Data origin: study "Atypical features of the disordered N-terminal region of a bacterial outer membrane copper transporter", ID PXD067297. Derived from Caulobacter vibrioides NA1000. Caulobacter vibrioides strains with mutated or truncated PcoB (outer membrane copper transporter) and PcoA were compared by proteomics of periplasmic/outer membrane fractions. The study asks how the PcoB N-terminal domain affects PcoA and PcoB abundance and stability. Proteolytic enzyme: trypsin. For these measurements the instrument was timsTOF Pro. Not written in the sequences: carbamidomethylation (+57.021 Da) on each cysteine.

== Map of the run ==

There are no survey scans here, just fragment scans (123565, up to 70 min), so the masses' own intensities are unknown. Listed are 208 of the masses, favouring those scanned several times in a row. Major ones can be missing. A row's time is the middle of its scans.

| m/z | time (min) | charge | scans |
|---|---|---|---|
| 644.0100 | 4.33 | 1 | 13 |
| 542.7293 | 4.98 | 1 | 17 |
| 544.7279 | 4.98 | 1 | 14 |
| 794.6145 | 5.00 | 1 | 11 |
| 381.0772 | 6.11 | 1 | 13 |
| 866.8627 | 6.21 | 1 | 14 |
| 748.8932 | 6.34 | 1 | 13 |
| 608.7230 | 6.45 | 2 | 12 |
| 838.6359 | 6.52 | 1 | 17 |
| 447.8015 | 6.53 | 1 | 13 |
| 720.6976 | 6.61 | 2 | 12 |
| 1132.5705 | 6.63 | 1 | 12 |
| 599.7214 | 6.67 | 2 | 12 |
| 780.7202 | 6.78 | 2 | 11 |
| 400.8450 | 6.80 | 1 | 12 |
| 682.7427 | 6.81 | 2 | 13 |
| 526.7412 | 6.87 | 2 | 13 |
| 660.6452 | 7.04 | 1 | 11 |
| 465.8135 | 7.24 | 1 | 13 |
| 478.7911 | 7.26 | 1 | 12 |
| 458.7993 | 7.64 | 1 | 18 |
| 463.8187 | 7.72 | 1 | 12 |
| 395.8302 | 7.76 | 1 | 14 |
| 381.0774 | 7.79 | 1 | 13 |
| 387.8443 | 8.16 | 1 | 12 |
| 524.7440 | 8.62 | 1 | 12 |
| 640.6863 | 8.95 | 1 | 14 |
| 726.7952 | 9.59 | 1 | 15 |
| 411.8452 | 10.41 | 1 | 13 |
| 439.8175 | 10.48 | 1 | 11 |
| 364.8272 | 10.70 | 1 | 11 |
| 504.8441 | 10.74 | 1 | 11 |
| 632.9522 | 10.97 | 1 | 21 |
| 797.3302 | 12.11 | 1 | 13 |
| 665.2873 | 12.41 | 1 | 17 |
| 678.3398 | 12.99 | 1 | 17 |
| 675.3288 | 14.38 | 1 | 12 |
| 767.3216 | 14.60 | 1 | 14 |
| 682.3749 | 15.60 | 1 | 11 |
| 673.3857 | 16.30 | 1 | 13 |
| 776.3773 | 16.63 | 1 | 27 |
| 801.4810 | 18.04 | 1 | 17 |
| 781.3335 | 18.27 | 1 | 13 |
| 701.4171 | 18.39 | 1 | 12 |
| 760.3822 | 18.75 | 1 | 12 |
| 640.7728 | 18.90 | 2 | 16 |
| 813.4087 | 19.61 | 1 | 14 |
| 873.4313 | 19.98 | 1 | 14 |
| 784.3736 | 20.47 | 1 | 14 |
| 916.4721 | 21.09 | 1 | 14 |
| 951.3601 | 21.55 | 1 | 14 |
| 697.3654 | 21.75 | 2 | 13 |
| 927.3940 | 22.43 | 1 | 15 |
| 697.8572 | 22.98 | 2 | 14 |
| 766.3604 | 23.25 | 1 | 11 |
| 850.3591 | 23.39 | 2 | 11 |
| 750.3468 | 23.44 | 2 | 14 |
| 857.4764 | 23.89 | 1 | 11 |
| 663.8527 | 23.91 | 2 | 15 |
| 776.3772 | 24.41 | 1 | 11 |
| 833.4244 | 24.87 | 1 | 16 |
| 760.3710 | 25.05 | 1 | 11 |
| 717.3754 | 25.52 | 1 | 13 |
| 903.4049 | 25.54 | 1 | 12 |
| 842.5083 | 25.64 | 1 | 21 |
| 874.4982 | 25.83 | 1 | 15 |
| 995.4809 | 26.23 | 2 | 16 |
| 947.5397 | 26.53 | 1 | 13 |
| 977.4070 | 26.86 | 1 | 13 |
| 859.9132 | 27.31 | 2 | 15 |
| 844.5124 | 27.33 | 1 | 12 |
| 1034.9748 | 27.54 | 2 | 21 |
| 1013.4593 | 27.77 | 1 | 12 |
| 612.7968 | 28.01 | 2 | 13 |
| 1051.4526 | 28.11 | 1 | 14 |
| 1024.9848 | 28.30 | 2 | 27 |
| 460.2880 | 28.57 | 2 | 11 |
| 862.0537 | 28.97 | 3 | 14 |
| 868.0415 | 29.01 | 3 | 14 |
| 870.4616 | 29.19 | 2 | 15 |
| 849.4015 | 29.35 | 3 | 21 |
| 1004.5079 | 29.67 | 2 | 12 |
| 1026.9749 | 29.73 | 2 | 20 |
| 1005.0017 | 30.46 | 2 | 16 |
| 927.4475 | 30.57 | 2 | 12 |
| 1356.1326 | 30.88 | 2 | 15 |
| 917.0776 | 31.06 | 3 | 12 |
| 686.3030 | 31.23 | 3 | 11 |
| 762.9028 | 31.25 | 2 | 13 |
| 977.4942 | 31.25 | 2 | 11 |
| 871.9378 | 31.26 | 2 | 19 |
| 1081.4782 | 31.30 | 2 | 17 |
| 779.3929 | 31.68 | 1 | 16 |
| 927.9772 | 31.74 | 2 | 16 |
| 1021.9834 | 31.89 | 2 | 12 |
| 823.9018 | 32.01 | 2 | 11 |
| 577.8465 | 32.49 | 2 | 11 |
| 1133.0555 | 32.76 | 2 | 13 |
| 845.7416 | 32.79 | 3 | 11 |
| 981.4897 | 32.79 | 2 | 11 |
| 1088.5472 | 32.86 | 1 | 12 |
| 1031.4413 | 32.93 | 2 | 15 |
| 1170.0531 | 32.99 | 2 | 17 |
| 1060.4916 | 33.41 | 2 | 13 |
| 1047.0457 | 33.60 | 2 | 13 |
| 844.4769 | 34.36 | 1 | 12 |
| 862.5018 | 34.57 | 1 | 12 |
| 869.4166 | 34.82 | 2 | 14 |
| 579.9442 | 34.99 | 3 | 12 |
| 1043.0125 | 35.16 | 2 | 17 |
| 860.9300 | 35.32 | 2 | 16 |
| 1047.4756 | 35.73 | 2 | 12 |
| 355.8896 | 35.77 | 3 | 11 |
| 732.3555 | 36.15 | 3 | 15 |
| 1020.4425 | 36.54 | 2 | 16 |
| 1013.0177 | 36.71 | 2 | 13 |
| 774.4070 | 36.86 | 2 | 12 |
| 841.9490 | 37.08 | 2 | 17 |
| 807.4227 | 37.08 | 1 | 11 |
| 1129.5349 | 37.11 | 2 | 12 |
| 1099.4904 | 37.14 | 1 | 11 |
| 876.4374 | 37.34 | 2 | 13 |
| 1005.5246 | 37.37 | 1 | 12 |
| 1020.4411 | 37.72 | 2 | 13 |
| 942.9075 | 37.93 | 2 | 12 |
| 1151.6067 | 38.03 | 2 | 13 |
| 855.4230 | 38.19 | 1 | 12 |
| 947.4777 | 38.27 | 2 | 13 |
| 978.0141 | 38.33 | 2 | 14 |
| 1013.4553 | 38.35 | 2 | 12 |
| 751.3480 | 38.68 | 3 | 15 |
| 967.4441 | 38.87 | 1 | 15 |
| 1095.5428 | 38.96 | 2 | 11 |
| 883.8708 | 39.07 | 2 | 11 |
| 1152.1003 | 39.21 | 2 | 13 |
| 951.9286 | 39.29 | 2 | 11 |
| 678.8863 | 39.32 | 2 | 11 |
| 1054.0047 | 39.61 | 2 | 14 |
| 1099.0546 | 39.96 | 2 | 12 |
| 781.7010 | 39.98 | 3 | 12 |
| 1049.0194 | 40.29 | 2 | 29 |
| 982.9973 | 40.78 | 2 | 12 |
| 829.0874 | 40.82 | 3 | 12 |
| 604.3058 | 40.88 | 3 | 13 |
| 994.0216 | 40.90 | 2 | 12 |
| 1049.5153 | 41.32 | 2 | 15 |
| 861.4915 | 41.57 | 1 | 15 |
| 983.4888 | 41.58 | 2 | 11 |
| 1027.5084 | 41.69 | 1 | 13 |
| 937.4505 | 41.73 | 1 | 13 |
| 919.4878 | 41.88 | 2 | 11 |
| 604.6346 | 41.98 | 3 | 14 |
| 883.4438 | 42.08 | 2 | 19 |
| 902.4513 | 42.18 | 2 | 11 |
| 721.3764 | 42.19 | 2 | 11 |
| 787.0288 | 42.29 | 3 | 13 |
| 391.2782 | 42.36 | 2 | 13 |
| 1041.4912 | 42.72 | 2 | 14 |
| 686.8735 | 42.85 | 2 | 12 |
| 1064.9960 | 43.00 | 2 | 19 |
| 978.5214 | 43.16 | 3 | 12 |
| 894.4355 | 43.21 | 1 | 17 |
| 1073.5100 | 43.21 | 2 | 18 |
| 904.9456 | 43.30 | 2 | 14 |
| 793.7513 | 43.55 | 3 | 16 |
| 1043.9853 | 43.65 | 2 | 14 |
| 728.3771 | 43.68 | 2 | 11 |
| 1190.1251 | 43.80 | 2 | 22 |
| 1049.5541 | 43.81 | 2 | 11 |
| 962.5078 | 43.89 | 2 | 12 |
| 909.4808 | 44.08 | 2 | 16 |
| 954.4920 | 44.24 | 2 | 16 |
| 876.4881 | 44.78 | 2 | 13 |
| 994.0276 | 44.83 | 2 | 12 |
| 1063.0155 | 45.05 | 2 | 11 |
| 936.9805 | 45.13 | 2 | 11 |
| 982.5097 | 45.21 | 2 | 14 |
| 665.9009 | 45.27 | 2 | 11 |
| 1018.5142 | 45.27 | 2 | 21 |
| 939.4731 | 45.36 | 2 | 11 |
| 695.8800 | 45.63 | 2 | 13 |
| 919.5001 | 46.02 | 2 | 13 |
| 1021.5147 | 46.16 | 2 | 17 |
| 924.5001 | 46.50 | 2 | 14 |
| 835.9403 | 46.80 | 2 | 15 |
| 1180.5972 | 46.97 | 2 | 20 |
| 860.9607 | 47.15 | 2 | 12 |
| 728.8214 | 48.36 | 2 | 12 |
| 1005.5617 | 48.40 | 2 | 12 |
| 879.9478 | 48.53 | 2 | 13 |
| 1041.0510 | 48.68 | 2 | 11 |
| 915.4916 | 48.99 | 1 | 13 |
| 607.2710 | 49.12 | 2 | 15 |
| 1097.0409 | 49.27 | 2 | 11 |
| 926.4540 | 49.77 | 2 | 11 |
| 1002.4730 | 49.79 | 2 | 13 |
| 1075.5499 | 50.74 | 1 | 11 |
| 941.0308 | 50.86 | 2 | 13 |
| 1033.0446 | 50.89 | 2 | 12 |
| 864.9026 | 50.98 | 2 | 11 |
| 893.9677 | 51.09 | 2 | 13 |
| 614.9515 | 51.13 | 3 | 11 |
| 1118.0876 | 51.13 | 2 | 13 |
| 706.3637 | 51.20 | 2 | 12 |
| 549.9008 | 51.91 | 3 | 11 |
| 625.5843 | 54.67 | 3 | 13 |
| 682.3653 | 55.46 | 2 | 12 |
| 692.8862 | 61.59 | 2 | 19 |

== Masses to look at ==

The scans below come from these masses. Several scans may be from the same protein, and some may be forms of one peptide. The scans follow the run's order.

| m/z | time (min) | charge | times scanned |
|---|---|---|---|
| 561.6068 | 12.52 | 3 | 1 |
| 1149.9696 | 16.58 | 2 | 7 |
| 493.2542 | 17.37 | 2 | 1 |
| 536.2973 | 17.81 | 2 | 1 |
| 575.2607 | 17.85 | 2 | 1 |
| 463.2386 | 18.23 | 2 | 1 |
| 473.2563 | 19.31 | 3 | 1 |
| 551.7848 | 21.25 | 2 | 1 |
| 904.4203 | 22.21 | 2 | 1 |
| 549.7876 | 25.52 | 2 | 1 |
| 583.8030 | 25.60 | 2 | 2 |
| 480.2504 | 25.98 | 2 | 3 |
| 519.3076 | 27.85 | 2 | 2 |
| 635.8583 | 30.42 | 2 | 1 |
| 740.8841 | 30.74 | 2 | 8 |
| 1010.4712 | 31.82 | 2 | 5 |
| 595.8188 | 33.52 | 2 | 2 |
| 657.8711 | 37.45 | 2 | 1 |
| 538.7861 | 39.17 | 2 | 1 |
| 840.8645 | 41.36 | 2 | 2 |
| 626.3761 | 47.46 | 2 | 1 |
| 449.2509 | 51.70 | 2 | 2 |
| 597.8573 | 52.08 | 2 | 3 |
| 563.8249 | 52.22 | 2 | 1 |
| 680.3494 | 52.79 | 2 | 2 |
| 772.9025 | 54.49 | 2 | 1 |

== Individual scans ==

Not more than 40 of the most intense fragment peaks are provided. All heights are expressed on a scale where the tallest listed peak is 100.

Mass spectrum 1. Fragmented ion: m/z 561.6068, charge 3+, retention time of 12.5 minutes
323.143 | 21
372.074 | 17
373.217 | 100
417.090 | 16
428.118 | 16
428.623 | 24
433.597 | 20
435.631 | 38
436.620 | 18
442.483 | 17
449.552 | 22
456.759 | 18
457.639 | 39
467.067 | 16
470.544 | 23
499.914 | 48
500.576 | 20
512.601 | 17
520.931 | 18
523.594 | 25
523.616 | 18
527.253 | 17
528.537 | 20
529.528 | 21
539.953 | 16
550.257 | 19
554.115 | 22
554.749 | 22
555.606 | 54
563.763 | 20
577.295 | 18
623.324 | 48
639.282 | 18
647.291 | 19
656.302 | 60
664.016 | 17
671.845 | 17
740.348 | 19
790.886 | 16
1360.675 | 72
Interpreted peaks: y3 373.217 | y11²⁺ 623.324 | y12 1360.675 | y13³⁺ 499.914 | y14³⁺ 523.594 | b3 323.143 | y12-H2O²⁺ 671.845 | b12-NH3²⁺ 647.291 | prec-H2O³⁺ 555.606
ID: NAHDGPVRNPHDPTR 45%
From: AtzE family amidohydrolase (CCNA_02696, A0A0H3CAH9), if the peptide is right

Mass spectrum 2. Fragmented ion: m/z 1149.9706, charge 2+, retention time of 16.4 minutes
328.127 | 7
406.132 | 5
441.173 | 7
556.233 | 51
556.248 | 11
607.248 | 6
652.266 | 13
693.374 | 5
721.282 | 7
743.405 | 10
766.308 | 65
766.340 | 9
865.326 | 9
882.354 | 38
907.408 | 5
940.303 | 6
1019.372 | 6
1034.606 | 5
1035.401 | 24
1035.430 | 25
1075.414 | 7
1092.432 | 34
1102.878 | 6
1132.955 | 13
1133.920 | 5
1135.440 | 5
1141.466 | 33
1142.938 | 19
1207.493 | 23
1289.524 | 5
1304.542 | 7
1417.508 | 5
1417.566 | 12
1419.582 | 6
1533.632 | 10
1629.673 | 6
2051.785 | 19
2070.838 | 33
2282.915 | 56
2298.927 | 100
Interpreted peaks: no ion series assigned
ID: none found

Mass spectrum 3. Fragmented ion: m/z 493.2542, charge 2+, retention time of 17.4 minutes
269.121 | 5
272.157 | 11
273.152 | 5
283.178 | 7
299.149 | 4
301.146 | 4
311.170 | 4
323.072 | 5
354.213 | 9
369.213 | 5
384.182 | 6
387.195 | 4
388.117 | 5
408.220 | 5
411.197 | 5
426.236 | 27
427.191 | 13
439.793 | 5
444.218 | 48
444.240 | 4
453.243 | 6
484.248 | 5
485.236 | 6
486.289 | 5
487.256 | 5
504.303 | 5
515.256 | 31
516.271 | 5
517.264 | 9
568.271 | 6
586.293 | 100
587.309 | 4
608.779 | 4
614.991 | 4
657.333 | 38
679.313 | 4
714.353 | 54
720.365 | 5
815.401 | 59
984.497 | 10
Interpreted peaks: y4 444.218 | y5 515.256 | y6 586.293 | y7 657.333 | y8 714.353 | y9 815.401 | b3 272.157 | y4-NH3 427.191 | b4-H2O 311.170 | b6-H2O 453.243 | prec-H2O²⁺ 484.248
ID: GLTGAAAPGDR 99%
From: Histidine protein kinase DivJ (divJ, Q03228)

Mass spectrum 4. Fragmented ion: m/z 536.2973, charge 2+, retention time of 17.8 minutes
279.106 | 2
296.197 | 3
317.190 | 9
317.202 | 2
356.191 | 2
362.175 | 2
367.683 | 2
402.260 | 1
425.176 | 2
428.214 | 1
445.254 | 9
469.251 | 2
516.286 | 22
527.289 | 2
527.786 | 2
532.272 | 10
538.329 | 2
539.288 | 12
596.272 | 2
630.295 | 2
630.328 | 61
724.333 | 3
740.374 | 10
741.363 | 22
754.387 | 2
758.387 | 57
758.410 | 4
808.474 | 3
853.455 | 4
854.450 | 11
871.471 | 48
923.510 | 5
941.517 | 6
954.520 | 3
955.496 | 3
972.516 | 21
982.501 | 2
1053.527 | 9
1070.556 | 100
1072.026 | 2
Interpreted peaks: y3 317.190 | y4 445.254 | y5 516.286 | y6 630.328 | y7 758.387 | y8 871.471 | y9 972.516 | y7-NH3 741.363 | y8-NH3 854.450 | y9-NH3 955.496 | b3-H2O 296.197 | prec-H2O²⁺ 527.289 | prec-NH3²⁺ 527.786 | LQN internal 356.191
ID: VTLQNAQAAR 99%
From: AtzE family amidohydrolase (CCNA_02696, A0A0H3CAH9)

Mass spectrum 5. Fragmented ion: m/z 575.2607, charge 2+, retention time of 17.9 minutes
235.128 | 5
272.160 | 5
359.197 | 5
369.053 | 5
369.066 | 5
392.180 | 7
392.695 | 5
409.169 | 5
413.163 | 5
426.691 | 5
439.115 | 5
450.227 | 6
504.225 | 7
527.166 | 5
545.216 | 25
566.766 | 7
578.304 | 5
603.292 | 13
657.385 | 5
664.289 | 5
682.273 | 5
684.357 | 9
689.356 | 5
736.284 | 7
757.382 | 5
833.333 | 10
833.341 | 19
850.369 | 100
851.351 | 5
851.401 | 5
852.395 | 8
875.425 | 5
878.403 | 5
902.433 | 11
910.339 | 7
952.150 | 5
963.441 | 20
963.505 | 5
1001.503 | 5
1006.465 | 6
Interpreted peaks: y5 545.216 | y6 682.273 | y8 850.369 | y9 963.441 | b9 902.433 | y7-NH3 736.284 | y8-NH3 833.341 | b5-H2O 450.227 | b7-H2O 684.357 | a3 272.160
ID: GELPAHPAEND 99%
From: Type 1 glutamine amidotransferase (GATase1) domain protein (CCNA_00414, A0A0H3C3K7)

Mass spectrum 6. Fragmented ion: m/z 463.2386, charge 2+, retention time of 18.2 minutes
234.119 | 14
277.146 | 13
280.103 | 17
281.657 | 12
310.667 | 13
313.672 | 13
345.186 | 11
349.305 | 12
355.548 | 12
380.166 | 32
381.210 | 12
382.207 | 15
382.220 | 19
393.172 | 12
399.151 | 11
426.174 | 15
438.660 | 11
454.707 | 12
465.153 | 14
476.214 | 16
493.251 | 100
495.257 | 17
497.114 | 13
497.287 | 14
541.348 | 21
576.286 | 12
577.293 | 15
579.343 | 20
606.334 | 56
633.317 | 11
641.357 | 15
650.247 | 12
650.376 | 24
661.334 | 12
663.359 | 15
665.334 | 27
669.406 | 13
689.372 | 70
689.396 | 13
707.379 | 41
Interpreted peaks: b5 493.251 | b6 606.334 | b7 707.379 | b7-H2O 689.372 | b7-H2O²⁺ 345.186 | HGGQ internal 380.166
ID: LHGGQLTAE 50%
From: PadR-family transcriptional regulator (CCNA_03805, A0A0H3CG28), if the peptide is right

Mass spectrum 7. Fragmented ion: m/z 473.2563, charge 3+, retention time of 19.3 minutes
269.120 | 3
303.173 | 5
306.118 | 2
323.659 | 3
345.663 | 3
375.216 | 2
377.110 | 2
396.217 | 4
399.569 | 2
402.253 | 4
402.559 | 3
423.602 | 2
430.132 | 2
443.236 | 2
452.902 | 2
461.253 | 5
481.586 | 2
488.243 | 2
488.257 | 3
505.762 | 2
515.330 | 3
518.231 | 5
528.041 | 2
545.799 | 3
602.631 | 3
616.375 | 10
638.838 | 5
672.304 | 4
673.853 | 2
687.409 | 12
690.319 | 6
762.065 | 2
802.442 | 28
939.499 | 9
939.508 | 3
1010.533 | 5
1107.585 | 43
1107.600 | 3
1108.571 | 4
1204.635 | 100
Interpreted peaks: y2 303.173 | y3 402.253 | y4 515.330 | y5 616.375 | y6 687.409 | y7 802.442 | y8 939.499 | y9 1010.533 | y10 1107.585 | y11 1204.635 | y13²⁺ 673.853 | b6-H2O 461.253 | PPAHD internal 518.231
ID: AAAPPAHDATLVQR 99%
From: AtzE family amidohydrolase (CCNA_02696, A0A0H3CAH9)

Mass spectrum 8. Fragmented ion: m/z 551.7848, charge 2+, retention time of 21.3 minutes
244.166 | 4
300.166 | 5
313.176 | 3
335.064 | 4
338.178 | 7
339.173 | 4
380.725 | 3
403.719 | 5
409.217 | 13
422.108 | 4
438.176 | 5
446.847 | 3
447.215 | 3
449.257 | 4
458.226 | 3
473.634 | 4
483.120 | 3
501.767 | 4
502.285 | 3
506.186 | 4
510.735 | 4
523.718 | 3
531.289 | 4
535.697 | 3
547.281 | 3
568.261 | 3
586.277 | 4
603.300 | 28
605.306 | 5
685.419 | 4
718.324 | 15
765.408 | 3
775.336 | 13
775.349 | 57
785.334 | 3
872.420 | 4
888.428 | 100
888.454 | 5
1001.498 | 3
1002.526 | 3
Interpreted peaks: y2 338.178 | y3 409.217 | y5 603.300 | y6 718.324 | y7 775.349 | y8 888.428 | y9 1001.498 | y5-NH3 586.277
ID: TLLGDGHAYR 99%
From: Type 1 glutamine amidotransferase (GATase1) domain protein (CCNA_00414, A0A0H3C3K7)

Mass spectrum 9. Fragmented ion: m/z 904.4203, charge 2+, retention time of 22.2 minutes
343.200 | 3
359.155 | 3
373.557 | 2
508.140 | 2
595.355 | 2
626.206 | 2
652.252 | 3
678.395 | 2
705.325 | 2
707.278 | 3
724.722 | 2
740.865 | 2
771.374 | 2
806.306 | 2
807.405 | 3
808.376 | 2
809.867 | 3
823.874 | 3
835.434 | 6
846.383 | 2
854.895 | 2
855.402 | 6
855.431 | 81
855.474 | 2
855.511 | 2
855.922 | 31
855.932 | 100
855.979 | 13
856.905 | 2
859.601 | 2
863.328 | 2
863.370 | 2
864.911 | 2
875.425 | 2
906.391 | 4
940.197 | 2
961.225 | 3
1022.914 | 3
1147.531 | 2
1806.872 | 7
Interpreted peaks: no ion series assigned
ID: no reliable match

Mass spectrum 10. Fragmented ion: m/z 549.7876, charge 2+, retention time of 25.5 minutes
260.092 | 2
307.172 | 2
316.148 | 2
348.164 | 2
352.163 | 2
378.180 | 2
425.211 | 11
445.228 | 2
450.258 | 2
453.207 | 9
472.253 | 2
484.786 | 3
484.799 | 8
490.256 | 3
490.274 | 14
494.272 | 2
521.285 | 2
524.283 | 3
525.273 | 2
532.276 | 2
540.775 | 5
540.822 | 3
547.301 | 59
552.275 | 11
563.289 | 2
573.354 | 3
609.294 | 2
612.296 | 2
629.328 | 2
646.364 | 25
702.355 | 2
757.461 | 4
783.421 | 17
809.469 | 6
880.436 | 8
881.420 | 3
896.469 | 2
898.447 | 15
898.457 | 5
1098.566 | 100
Interpreted peaks: y4 490.274 | y5 547.301 | y6 646.364 | y7 783.421 | y8 898.457 | b3 316.148 | b4 453.207 | b5 552.275 | b6 609.294 | y8-H2O 880.436 | y8-NH3 881.420 | a4 425.211 | a5 524.283 | prec-H2O²⁺ 540.775 | prec 1098.566
ID: SLDHVGPFAR 99%
From: AtzE family amidohydrolase (CCNA_02696, A0A0H3CAH9)

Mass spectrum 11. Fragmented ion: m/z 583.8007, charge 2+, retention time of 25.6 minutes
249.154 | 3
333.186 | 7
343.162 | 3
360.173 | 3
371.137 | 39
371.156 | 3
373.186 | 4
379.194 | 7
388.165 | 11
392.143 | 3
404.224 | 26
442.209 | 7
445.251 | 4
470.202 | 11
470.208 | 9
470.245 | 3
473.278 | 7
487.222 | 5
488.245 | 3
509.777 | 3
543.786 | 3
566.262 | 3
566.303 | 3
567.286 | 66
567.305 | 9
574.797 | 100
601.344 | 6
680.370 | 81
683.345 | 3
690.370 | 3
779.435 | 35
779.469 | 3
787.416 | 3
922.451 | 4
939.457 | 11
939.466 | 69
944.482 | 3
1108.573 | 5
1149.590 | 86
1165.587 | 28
Interpreted peaks: y3 333.186 | y4 404.224 | y5 567.286 | y6 680.370 | y7 779.435 | y8 939.466 | b3 388.165 | y8-NH3 922.451 | b3-NH3 371.137 | b4-NH3 470.208 | a3 360.173 | prec-H2O²⁺ 574.797
ID: QVCVIYAGTR 99%
From: ATP synthase subunit alpha (atpA, B8H5I2)

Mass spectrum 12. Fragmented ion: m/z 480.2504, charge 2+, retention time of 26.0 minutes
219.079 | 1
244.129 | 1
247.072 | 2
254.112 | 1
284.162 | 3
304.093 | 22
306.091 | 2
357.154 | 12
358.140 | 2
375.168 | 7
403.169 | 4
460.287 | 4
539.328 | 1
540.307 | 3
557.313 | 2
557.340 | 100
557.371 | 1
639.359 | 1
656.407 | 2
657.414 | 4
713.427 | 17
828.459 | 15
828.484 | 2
Interpreted peaks: y4 460.287 | y5 557.340 | y6 656.407 | y7 713.427 | y8 828.459 | b2 247.072 | b3 304.093 | b4 403.169 | y5-H2O 539.328 | y5-NH3 540.307 | a2 219.079 | a4 375.168 | PVS internal 284.162
ID: MDGVPVSVR 99%
From: AtzE family amidohydrolase (CCNA_02696, A0A0H3CAH9)

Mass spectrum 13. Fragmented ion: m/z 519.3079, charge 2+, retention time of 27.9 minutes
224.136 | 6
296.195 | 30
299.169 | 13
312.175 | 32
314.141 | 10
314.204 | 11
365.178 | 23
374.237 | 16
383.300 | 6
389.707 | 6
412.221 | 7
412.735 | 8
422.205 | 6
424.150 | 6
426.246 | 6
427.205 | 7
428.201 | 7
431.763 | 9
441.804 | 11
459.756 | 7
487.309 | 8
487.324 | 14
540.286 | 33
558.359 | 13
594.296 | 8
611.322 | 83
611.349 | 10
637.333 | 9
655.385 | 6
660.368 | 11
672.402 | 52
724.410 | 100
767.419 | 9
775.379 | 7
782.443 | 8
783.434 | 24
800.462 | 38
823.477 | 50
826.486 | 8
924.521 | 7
Interpreted peaks: y2 312.175 | y3 427.205 | y4 540.286 | y5 611.322 | y6 724.410 | y7 823.477 | y8 924.521 | b3 314.204 | y5-NH3 594.296 | b3-H2O 296.195
ID: LTVLAIDHR 99%
From: 5-dehydro-2-deoxygluconokinase IolC (iolC, A0A0H3C6B4)

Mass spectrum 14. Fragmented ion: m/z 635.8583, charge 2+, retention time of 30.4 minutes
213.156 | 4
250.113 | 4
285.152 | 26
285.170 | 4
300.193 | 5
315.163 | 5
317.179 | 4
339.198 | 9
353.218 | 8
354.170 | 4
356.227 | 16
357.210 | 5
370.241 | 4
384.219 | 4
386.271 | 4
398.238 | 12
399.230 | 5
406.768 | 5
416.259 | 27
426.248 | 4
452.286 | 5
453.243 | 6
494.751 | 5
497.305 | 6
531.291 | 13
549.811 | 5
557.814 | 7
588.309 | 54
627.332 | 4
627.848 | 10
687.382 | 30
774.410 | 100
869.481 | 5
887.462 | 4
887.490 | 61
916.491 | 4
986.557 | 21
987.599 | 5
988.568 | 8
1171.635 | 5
Interpreted peaks: y4 416.259 | y5 531.291 | y6 588.309 | y7 687.382 | y8 774.410 | y9 887.490 | y10 986.557 | y11²⁺ 557.814 | y12 1171.635 | b3 285.152 | b4 384.219 | b5 497.305 | y4-NH3 399.230 | y9-H2O 869.481 | a4 356.227 | prec-NH3²⁺ 627.332 | VLS internal 300.193 | LSVG internal 357.210 | GQVL internal 398.238
ID: VGQVLSVGDGIAR 99%
From: ATP synthase subunit alpha (atpA, B8H5I2)

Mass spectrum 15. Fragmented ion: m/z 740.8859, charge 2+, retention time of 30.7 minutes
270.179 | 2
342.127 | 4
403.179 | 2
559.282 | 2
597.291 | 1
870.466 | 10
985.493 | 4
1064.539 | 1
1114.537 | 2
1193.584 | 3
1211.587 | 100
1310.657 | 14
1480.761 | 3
Interpreted peaks: y10 1114.537 | y11 1211.587 | b3 270.179 | y11-H2O 1193.584 | y11-H2O²⁺ 597.291 | prec 1480.761
ID: GVLPPAELEVDADR 60%
From: a variant or close relative of Histidine protein kinase DivJ (divJ, Q03228), if the peptide is right

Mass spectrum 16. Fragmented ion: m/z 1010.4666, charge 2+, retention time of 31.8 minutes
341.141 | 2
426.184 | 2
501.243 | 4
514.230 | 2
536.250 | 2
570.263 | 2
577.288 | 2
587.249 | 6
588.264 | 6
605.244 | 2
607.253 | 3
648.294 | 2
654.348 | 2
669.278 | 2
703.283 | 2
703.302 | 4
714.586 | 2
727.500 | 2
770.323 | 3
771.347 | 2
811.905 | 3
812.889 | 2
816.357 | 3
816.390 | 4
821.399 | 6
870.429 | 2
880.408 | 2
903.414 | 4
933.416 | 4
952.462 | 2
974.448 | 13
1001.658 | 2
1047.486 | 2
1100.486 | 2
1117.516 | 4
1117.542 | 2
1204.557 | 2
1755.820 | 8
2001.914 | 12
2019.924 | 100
Interpreted peaks: y4 501.243 | y5 588.264 | y6 703.302 | y7 816.390 | y8 903.414 | y9 974.448 | y17 1755.820 | b11 1117.516 | b12 1204.557 | y5-H2O 570.263 | y16-H2O²⁺ 811.905 | b5-H2O 587.249 | b11-NH3 1100.486 | prec 2019.924
ID: YTDPQADAAIASLDSPNDR 90%
From: Type 1 glutamine amidotransferase (GATase1) domain protein (CCNA_00414, A0A0H3C3K7)

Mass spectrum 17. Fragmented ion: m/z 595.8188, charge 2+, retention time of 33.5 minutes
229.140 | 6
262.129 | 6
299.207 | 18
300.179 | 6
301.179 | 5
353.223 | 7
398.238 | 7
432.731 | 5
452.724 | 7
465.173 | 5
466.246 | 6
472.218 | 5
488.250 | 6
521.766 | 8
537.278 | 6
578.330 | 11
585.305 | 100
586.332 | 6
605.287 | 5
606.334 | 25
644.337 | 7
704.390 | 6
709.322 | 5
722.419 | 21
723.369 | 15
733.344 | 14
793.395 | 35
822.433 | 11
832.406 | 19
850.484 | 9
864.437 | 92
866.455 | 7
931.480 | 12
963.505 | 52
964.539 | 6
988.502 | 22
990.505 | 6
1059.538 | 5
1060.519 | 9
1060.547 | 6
Interpreted peaks: y5 488.250 | y6 585.305 | y8 793.395 | y9 864.437 | y10 963.505 | b5 398.238 | b7 606.334 | b10 931.480 | b10²⁺ 466.246 | b11 988.502 | b12 1059.538 | b12+i 1060.547
ID: AGVVAAHPPMGAL 99%
From: AtzE family amidohydrolase (CCNA_02696, A0A0H3CAH9)

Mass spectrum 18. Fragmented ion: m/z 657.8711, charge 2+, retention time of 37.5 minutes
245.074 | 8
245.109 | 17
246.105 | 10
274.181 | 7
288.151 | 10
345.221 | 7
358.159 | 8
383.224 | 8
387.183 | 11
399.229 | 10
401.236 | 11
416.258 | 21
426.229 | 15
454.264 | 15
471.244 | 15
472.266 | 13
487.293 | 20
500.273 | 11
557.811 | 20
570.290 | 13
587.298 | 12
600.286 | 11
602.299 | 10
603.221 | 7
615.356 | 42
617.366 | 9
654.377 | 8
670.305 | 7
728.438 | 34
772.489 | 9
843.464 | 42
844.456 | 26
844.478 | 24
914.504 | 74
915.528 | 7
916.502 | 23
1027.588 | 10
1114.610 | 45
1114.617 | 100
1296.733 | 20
Interpreted peaks: y2 274.181 | y3 345.221 | y4 416.258 | y5 487.293 | y6 615.356 | y7 728.438 | y8 843.464 | y9 914.504 | y10 1027.588 | y11 1114.617 | y11²⁺ 557.811 | b3 288.151 | b4 401.236 | b5 472.266 | b6 587.298 | y4-NH3 399.229 | b4-H2O 383.224 | b5-H2O 454.264 | SLAD internal 387.183
ID: TVSLADIQAAAVR 99%
From: Threo-3-hydroxyaspartate ammonia-lyase (CCNA_03203, A0A0H3CCI7)

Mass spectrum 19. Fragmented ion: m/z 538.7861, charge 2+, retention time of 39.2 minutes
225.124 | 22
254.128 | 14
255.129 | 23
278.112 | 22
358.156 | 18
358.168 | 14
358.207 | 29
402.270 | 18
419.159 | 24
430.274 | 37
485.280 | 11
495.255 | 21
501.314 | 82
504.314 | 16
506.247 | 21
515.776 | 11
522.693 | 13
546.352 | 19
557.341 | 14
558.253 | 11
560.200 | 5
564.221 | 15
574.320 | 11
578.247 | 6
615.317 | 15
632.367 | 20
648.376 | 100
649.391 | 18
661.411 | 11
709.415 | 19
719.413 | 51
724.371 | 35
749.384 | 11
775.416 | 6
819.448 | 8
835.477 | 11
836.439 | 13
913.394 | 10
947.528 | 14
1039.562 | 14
Interpreted peaks: y4 430.274 | y5 501.314 | y6 648.376 | y7 719.413 | y9 947.528 | b3 358.156 | b5-H2O 558.253
ID: EDLAFAAALR 99%
From: AtzE family amidohydrolase (CCNA_02696, A0A0H3CAH9)

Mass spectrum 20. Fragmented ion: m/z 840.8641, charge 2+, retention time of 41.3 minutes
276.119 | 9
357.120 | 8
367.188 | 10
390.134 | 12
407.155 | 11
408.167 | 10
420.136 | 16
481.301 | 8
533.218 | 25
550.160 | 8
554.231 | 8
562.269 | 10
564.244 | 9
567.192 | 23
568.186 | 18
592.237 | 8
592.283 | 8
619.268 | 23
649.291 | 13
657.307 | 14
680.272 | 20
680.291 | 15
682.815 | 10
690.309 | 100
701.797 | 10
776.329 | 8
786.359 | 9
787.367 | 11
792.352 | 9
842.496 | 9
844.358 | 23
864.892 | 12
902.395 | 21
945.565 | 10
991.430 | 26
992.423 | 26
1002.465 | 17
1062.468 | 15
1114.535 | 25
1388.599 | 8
Interpreted peaks: y2 276.119 | y3 407.155 | y4 567.192 | y5 680.272 | y8 991.430 | y9 1062.468 | b5 619.268 | b6 690.309 | b7 787.367 | b8 902.395 | b10 1114.535 | y3-NH3 390.134 | y4-NH3 550.160 | b12-NH3 1388.599 | CMQ internal 420.136 | LCMQ internal 533.218
ID: FVDEQAPDVLCMQE 99%
From: Exodeoxyribonuclease III (CCNA_03821, A0A0H3CG43)

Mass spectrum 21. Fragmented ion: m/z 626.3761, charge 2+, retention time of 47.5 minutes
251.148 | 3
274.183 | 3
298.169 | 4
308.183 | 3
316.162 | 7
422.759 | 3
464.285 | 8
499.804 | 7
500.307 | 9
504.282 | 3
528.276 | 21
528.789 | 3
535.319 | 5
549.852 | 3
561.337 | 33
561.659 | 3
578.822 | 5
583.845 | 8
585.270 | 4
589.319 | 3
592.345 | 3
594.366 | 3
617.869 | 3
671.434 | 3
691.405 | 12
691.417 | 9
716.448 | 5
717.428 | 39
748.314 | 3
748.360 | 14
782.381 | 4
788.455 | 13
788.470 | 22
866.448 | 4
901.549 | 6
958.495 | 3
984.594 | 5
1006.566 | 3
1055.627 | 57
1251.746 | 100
Interpreted peaks: y5 561.337 | y7 717.428 | y9 901.549 | y10²⁺ 499.804 | y11 1055.627 | b5 464.285 | b6 535.319 | b7 592.345 | b8 691.417 | b9 788.470 | b11 1006.566 | prec-NH3²⁺ 617.869 | prec 1251.746 | PFA internal 316.162
ID: PVGPLAGVPFAVK 99%
From: AtzE family amidohydrolase (CCNA_02696, A0A0H3CAH9)

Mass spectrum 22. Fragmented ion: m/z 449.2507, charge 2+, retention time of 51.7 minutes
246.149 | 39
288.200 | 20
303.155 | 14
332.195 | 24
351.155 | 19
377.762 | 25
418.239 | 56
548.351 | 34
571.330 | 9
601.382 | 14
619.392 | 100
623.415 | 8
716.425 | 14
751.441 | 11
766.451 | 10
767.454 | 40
Interpreted peaks: y2 288.200 | y4 548.351 | y5 619.392 | y6 766.451 | y3-NH3 418.239 | FAL internal 332.195
ID: MFALFLR 98%
From: Deoxyguanosinetriphosphate triphosphohydrolase-like protein (CCNA_02087, B8GX62)

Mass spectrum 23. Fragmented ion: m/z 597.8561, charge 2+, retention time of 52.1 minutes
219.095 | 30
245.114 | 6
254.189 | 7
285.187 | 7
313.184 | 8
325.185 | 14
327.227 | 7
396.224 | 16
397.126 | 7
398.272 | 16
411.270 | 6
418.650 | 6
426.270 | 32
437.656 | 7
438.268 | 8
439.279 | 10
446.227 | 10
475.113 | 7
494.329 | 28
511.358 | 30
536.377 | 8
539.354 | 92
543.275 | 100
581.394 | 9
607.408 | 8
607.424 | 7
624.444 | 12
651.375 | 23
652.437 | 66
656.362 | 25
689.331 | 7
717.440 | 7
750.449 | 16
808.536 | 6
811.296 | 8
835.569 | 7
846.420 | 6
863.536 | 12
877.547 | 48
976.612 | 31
Interpreted peaks: y2 219.095 | y5 446.227 | y6 543.275 | y7 656.362 | b5 426.270 | b6 539.354 | b7 652.437 | b10 877.547 | b11 976.612 | a5 398.272 | a6 511.358 | a7 624.444 | LAGA internal 313.184 | PAGV internal 325.185 | PAGVA internal 396.224
ID: LLAGALLPAGVAE 99%
From: AtzE family amidohydrolase (CCNA_02696, A0A0H3CAH9)

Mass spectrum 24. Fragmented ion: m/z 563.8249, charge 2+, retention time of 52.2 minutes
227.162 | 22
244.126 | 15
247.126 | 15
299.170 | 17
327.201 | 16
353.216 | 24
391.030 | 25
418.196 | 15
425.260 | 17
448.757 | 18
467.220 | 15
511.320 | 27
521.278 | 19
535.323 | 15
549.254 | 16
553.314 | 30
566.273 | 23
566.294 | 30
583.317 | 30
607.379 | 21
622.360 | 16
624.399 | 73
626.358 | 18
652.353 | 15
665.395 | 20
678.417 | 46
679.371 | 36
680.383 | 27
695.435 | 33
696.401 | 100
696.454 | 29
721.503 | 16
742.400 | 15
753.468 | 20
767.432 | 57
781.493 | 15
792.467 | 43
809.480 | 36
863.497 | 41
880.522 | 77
Interpreted peaks: y2 247.126 | b6 583.317 | b7 696.401 | b8 809.480 | b9 880.522 | b5-NH3 467.220 | b6-NH3 566.294 | b7-NH3 679.371 | b9-NH3 863.497 | a8 781.493 | ANL internal 299.170 | NLV internal 327.201
ID: GQANLVLLAVE 65%
From: Conserved hypothetical cytosolic protein (CCNA_00561, A0A0H3C640), if the peptide is right

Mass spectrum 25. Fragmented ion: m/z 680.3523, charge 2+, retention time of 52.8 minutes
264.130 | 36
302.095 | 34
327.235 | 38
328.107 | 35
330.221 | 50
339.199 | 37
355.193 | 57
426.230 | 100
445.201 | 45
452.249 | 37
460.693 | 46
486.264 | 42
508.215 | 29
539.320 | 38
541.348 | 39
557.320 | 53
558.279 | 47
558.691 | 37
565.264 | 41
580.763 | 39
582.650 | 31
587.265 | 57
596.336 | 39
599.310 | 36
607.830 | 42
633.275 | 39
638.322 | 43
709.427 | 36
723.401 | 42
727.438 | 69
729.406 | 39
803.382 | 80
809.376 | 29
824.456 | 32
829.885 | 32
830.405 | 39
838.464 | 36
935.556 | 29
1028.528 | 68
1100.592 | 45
Interpreted peaks: y6 633.275 | y8 803.382 | b8 727.438 | b11 1028.528 | b6-H2O 539.320 | b7-H2O 596.336 | b8-H2O 709.427 | b9-H2O 824.456
ID: SLATALGLDADLAE 60%
From: Deoxyguanosinetriphosphate triphosphohydrolase-like protein (CCNA_02087, B8GX62), if the peptide is right

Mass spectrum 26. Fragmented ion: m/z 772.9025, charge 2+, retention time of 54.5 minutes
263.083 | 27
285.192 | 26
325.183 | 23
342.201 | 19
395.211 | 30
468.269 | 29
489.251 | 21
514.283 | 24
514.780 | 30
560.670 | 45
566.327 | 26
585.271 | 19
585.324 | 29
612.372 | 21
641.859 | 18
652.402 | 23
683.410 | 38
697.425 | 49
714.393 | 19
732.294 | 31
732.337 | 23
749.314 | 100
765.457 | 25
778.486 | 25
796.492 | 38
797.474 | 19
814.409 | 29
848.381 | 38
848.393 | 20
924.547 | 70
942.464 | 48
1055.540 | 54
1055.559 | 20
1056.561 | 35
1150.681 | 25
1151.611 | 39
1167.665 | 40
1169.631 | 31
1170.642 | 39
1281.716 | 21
Interpreted peaks: y2 263.083 | y7 749.314 | y8 848.381 | b8 697.425 | b9 796.492 | b11 924.547 | y7-NH3 732.294 | b7-H2O 566.327 | b9-H2O 778.486
ID: LTAAGAVLVGALNMDE 90%
From: AtzE family amidohydrolase (CCNA_02696, A0A0H3CAH9)

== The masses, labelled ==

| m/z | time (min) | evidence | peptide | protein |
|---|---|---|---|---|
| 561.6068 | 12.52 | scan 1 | NAHDGPVRNPHDPTR (only a guess) | AtzE family amidohydrolase (A0A0H3CAH9), if the peptide is right |
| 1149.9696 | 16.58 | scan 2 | unknown | - |
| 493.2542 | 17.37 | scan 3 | GLTGAAAPGDR | divJ |
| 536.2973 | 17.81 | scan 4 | VTLQNAQAAR | AtzE family amidohydrolase (A0A0H3CAH9) |
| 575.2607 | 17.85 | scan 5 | GELPAHPAEND | Type 1 glutamine amidotransferase (GATase1) domain protein (A0A0H3C3K7) |
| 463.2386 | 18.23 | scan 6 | LHGGQLTAE (only a guess) | PadR-family transcriptional regulator (A0A0H3CG28), if the peptide is right |
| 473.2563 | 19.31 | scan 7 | AAAPPAHDATLVQR | AtzE family amidohydrolase (A0A0H3CAH9) |
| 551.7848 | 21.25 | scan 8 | TLLGDGHAYR | Type 1 glutamine amidotransferase (GATase1) domain protein (A0A0H3C3K7) |
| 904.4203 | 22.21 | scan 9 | unknown | - |
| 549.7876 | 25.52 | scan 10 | SLDHVGPFAR | AtzE family amidohydrolase (A0A0H3CAH9) |
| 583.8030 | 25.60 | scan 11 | QVCVIYAGTR | atpA |
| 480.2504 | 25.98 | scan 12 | MDGVPVSVR | AtzE family amidohydrolase (A0A0H3CAH9) |
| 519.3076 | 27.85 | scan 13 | LTVLAIDHR | iolC |
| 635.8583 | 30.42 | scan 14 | VGQVLSVGDGIAR | atpA |
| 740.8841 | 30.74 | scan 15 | GVLPPAELEVDADR (uncertain) | a variant or close relative of divJ, if the peptide is right |
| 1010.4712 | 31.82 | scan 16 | YTDPQADAAIASLDSPNDR | Type 1 glutamine amidotransferase (GATase1) domain protein (A0A0H3C3K7) |
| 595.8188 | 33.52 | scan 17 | AGVVAAHPPMGAL | AtzE family amidohydrolase (A0A0H3CAH9) |
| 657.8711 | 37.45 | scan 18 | TVSLADIQAAAVR | Threo-3-hydroxyaspartate ammonia-lyase (A0A0H3CCI7) |
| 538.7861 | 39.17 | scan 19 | EDLAFAAALR | AtzE family amidohydrolase (A0A0H3CAH9) |
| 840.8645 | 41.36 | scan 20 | FVDEQAPDVLCMQE | Exodeoxyribonuclease III (A0A0H3CG43) |
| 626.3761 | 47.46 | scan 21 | PVGPLAGVPFAVK | AtzE family amidohydrolase (A0A0H3CAH9) |
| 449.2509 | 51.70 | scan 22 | MFALFLR | CCNA_02087 |
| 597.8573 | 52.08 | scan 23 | LLAGALLPAGVAE | AtzE family amidohydrolase (A0A0H3CAH9) |
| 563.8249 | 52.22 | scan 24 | GQANLVLLAVE (uncertain) | Conserved hypothetical cytosolic protein (A0A0H3C640), if the peptide is right |
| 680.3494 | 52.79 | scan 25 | SLATALGLDADLAE (uncertain) | CCNA_02087, if the peptide is right |
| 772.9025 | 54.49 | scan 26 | LTAAGAVLVGALNMDE | AtzE family amidohydrolase (A0A0H3CAH9) |

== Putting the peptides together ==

- Scans 4, 7, 10, 12, 17, 19, 21, 23 and 26: 9 peptides of AtzE family amidohydrolase (CCNA_02696, A0A0H3CAH9). These scans cover residues 65-77, 96-125, 208-217, 293-302, 336-348, 390-398, 439-448 and 452-464 of its 464 residues. Scan 1 may belong here too.
- Scans 5, 8 and 16: 3 peptides of Type 1 glutamine amidotransferase (GATase1) domain protein (CCNA_00414, A0A0H3C3K7). These scans cover residues 28-37, 44-54 and 199-217 of its 233 residues.
- Scans 11 and 14: 2 peptides of ATP synthase subunit alpha (atpA, B8H5I2). These scans cover residues 28-40 and 442-451 of its 510 residues.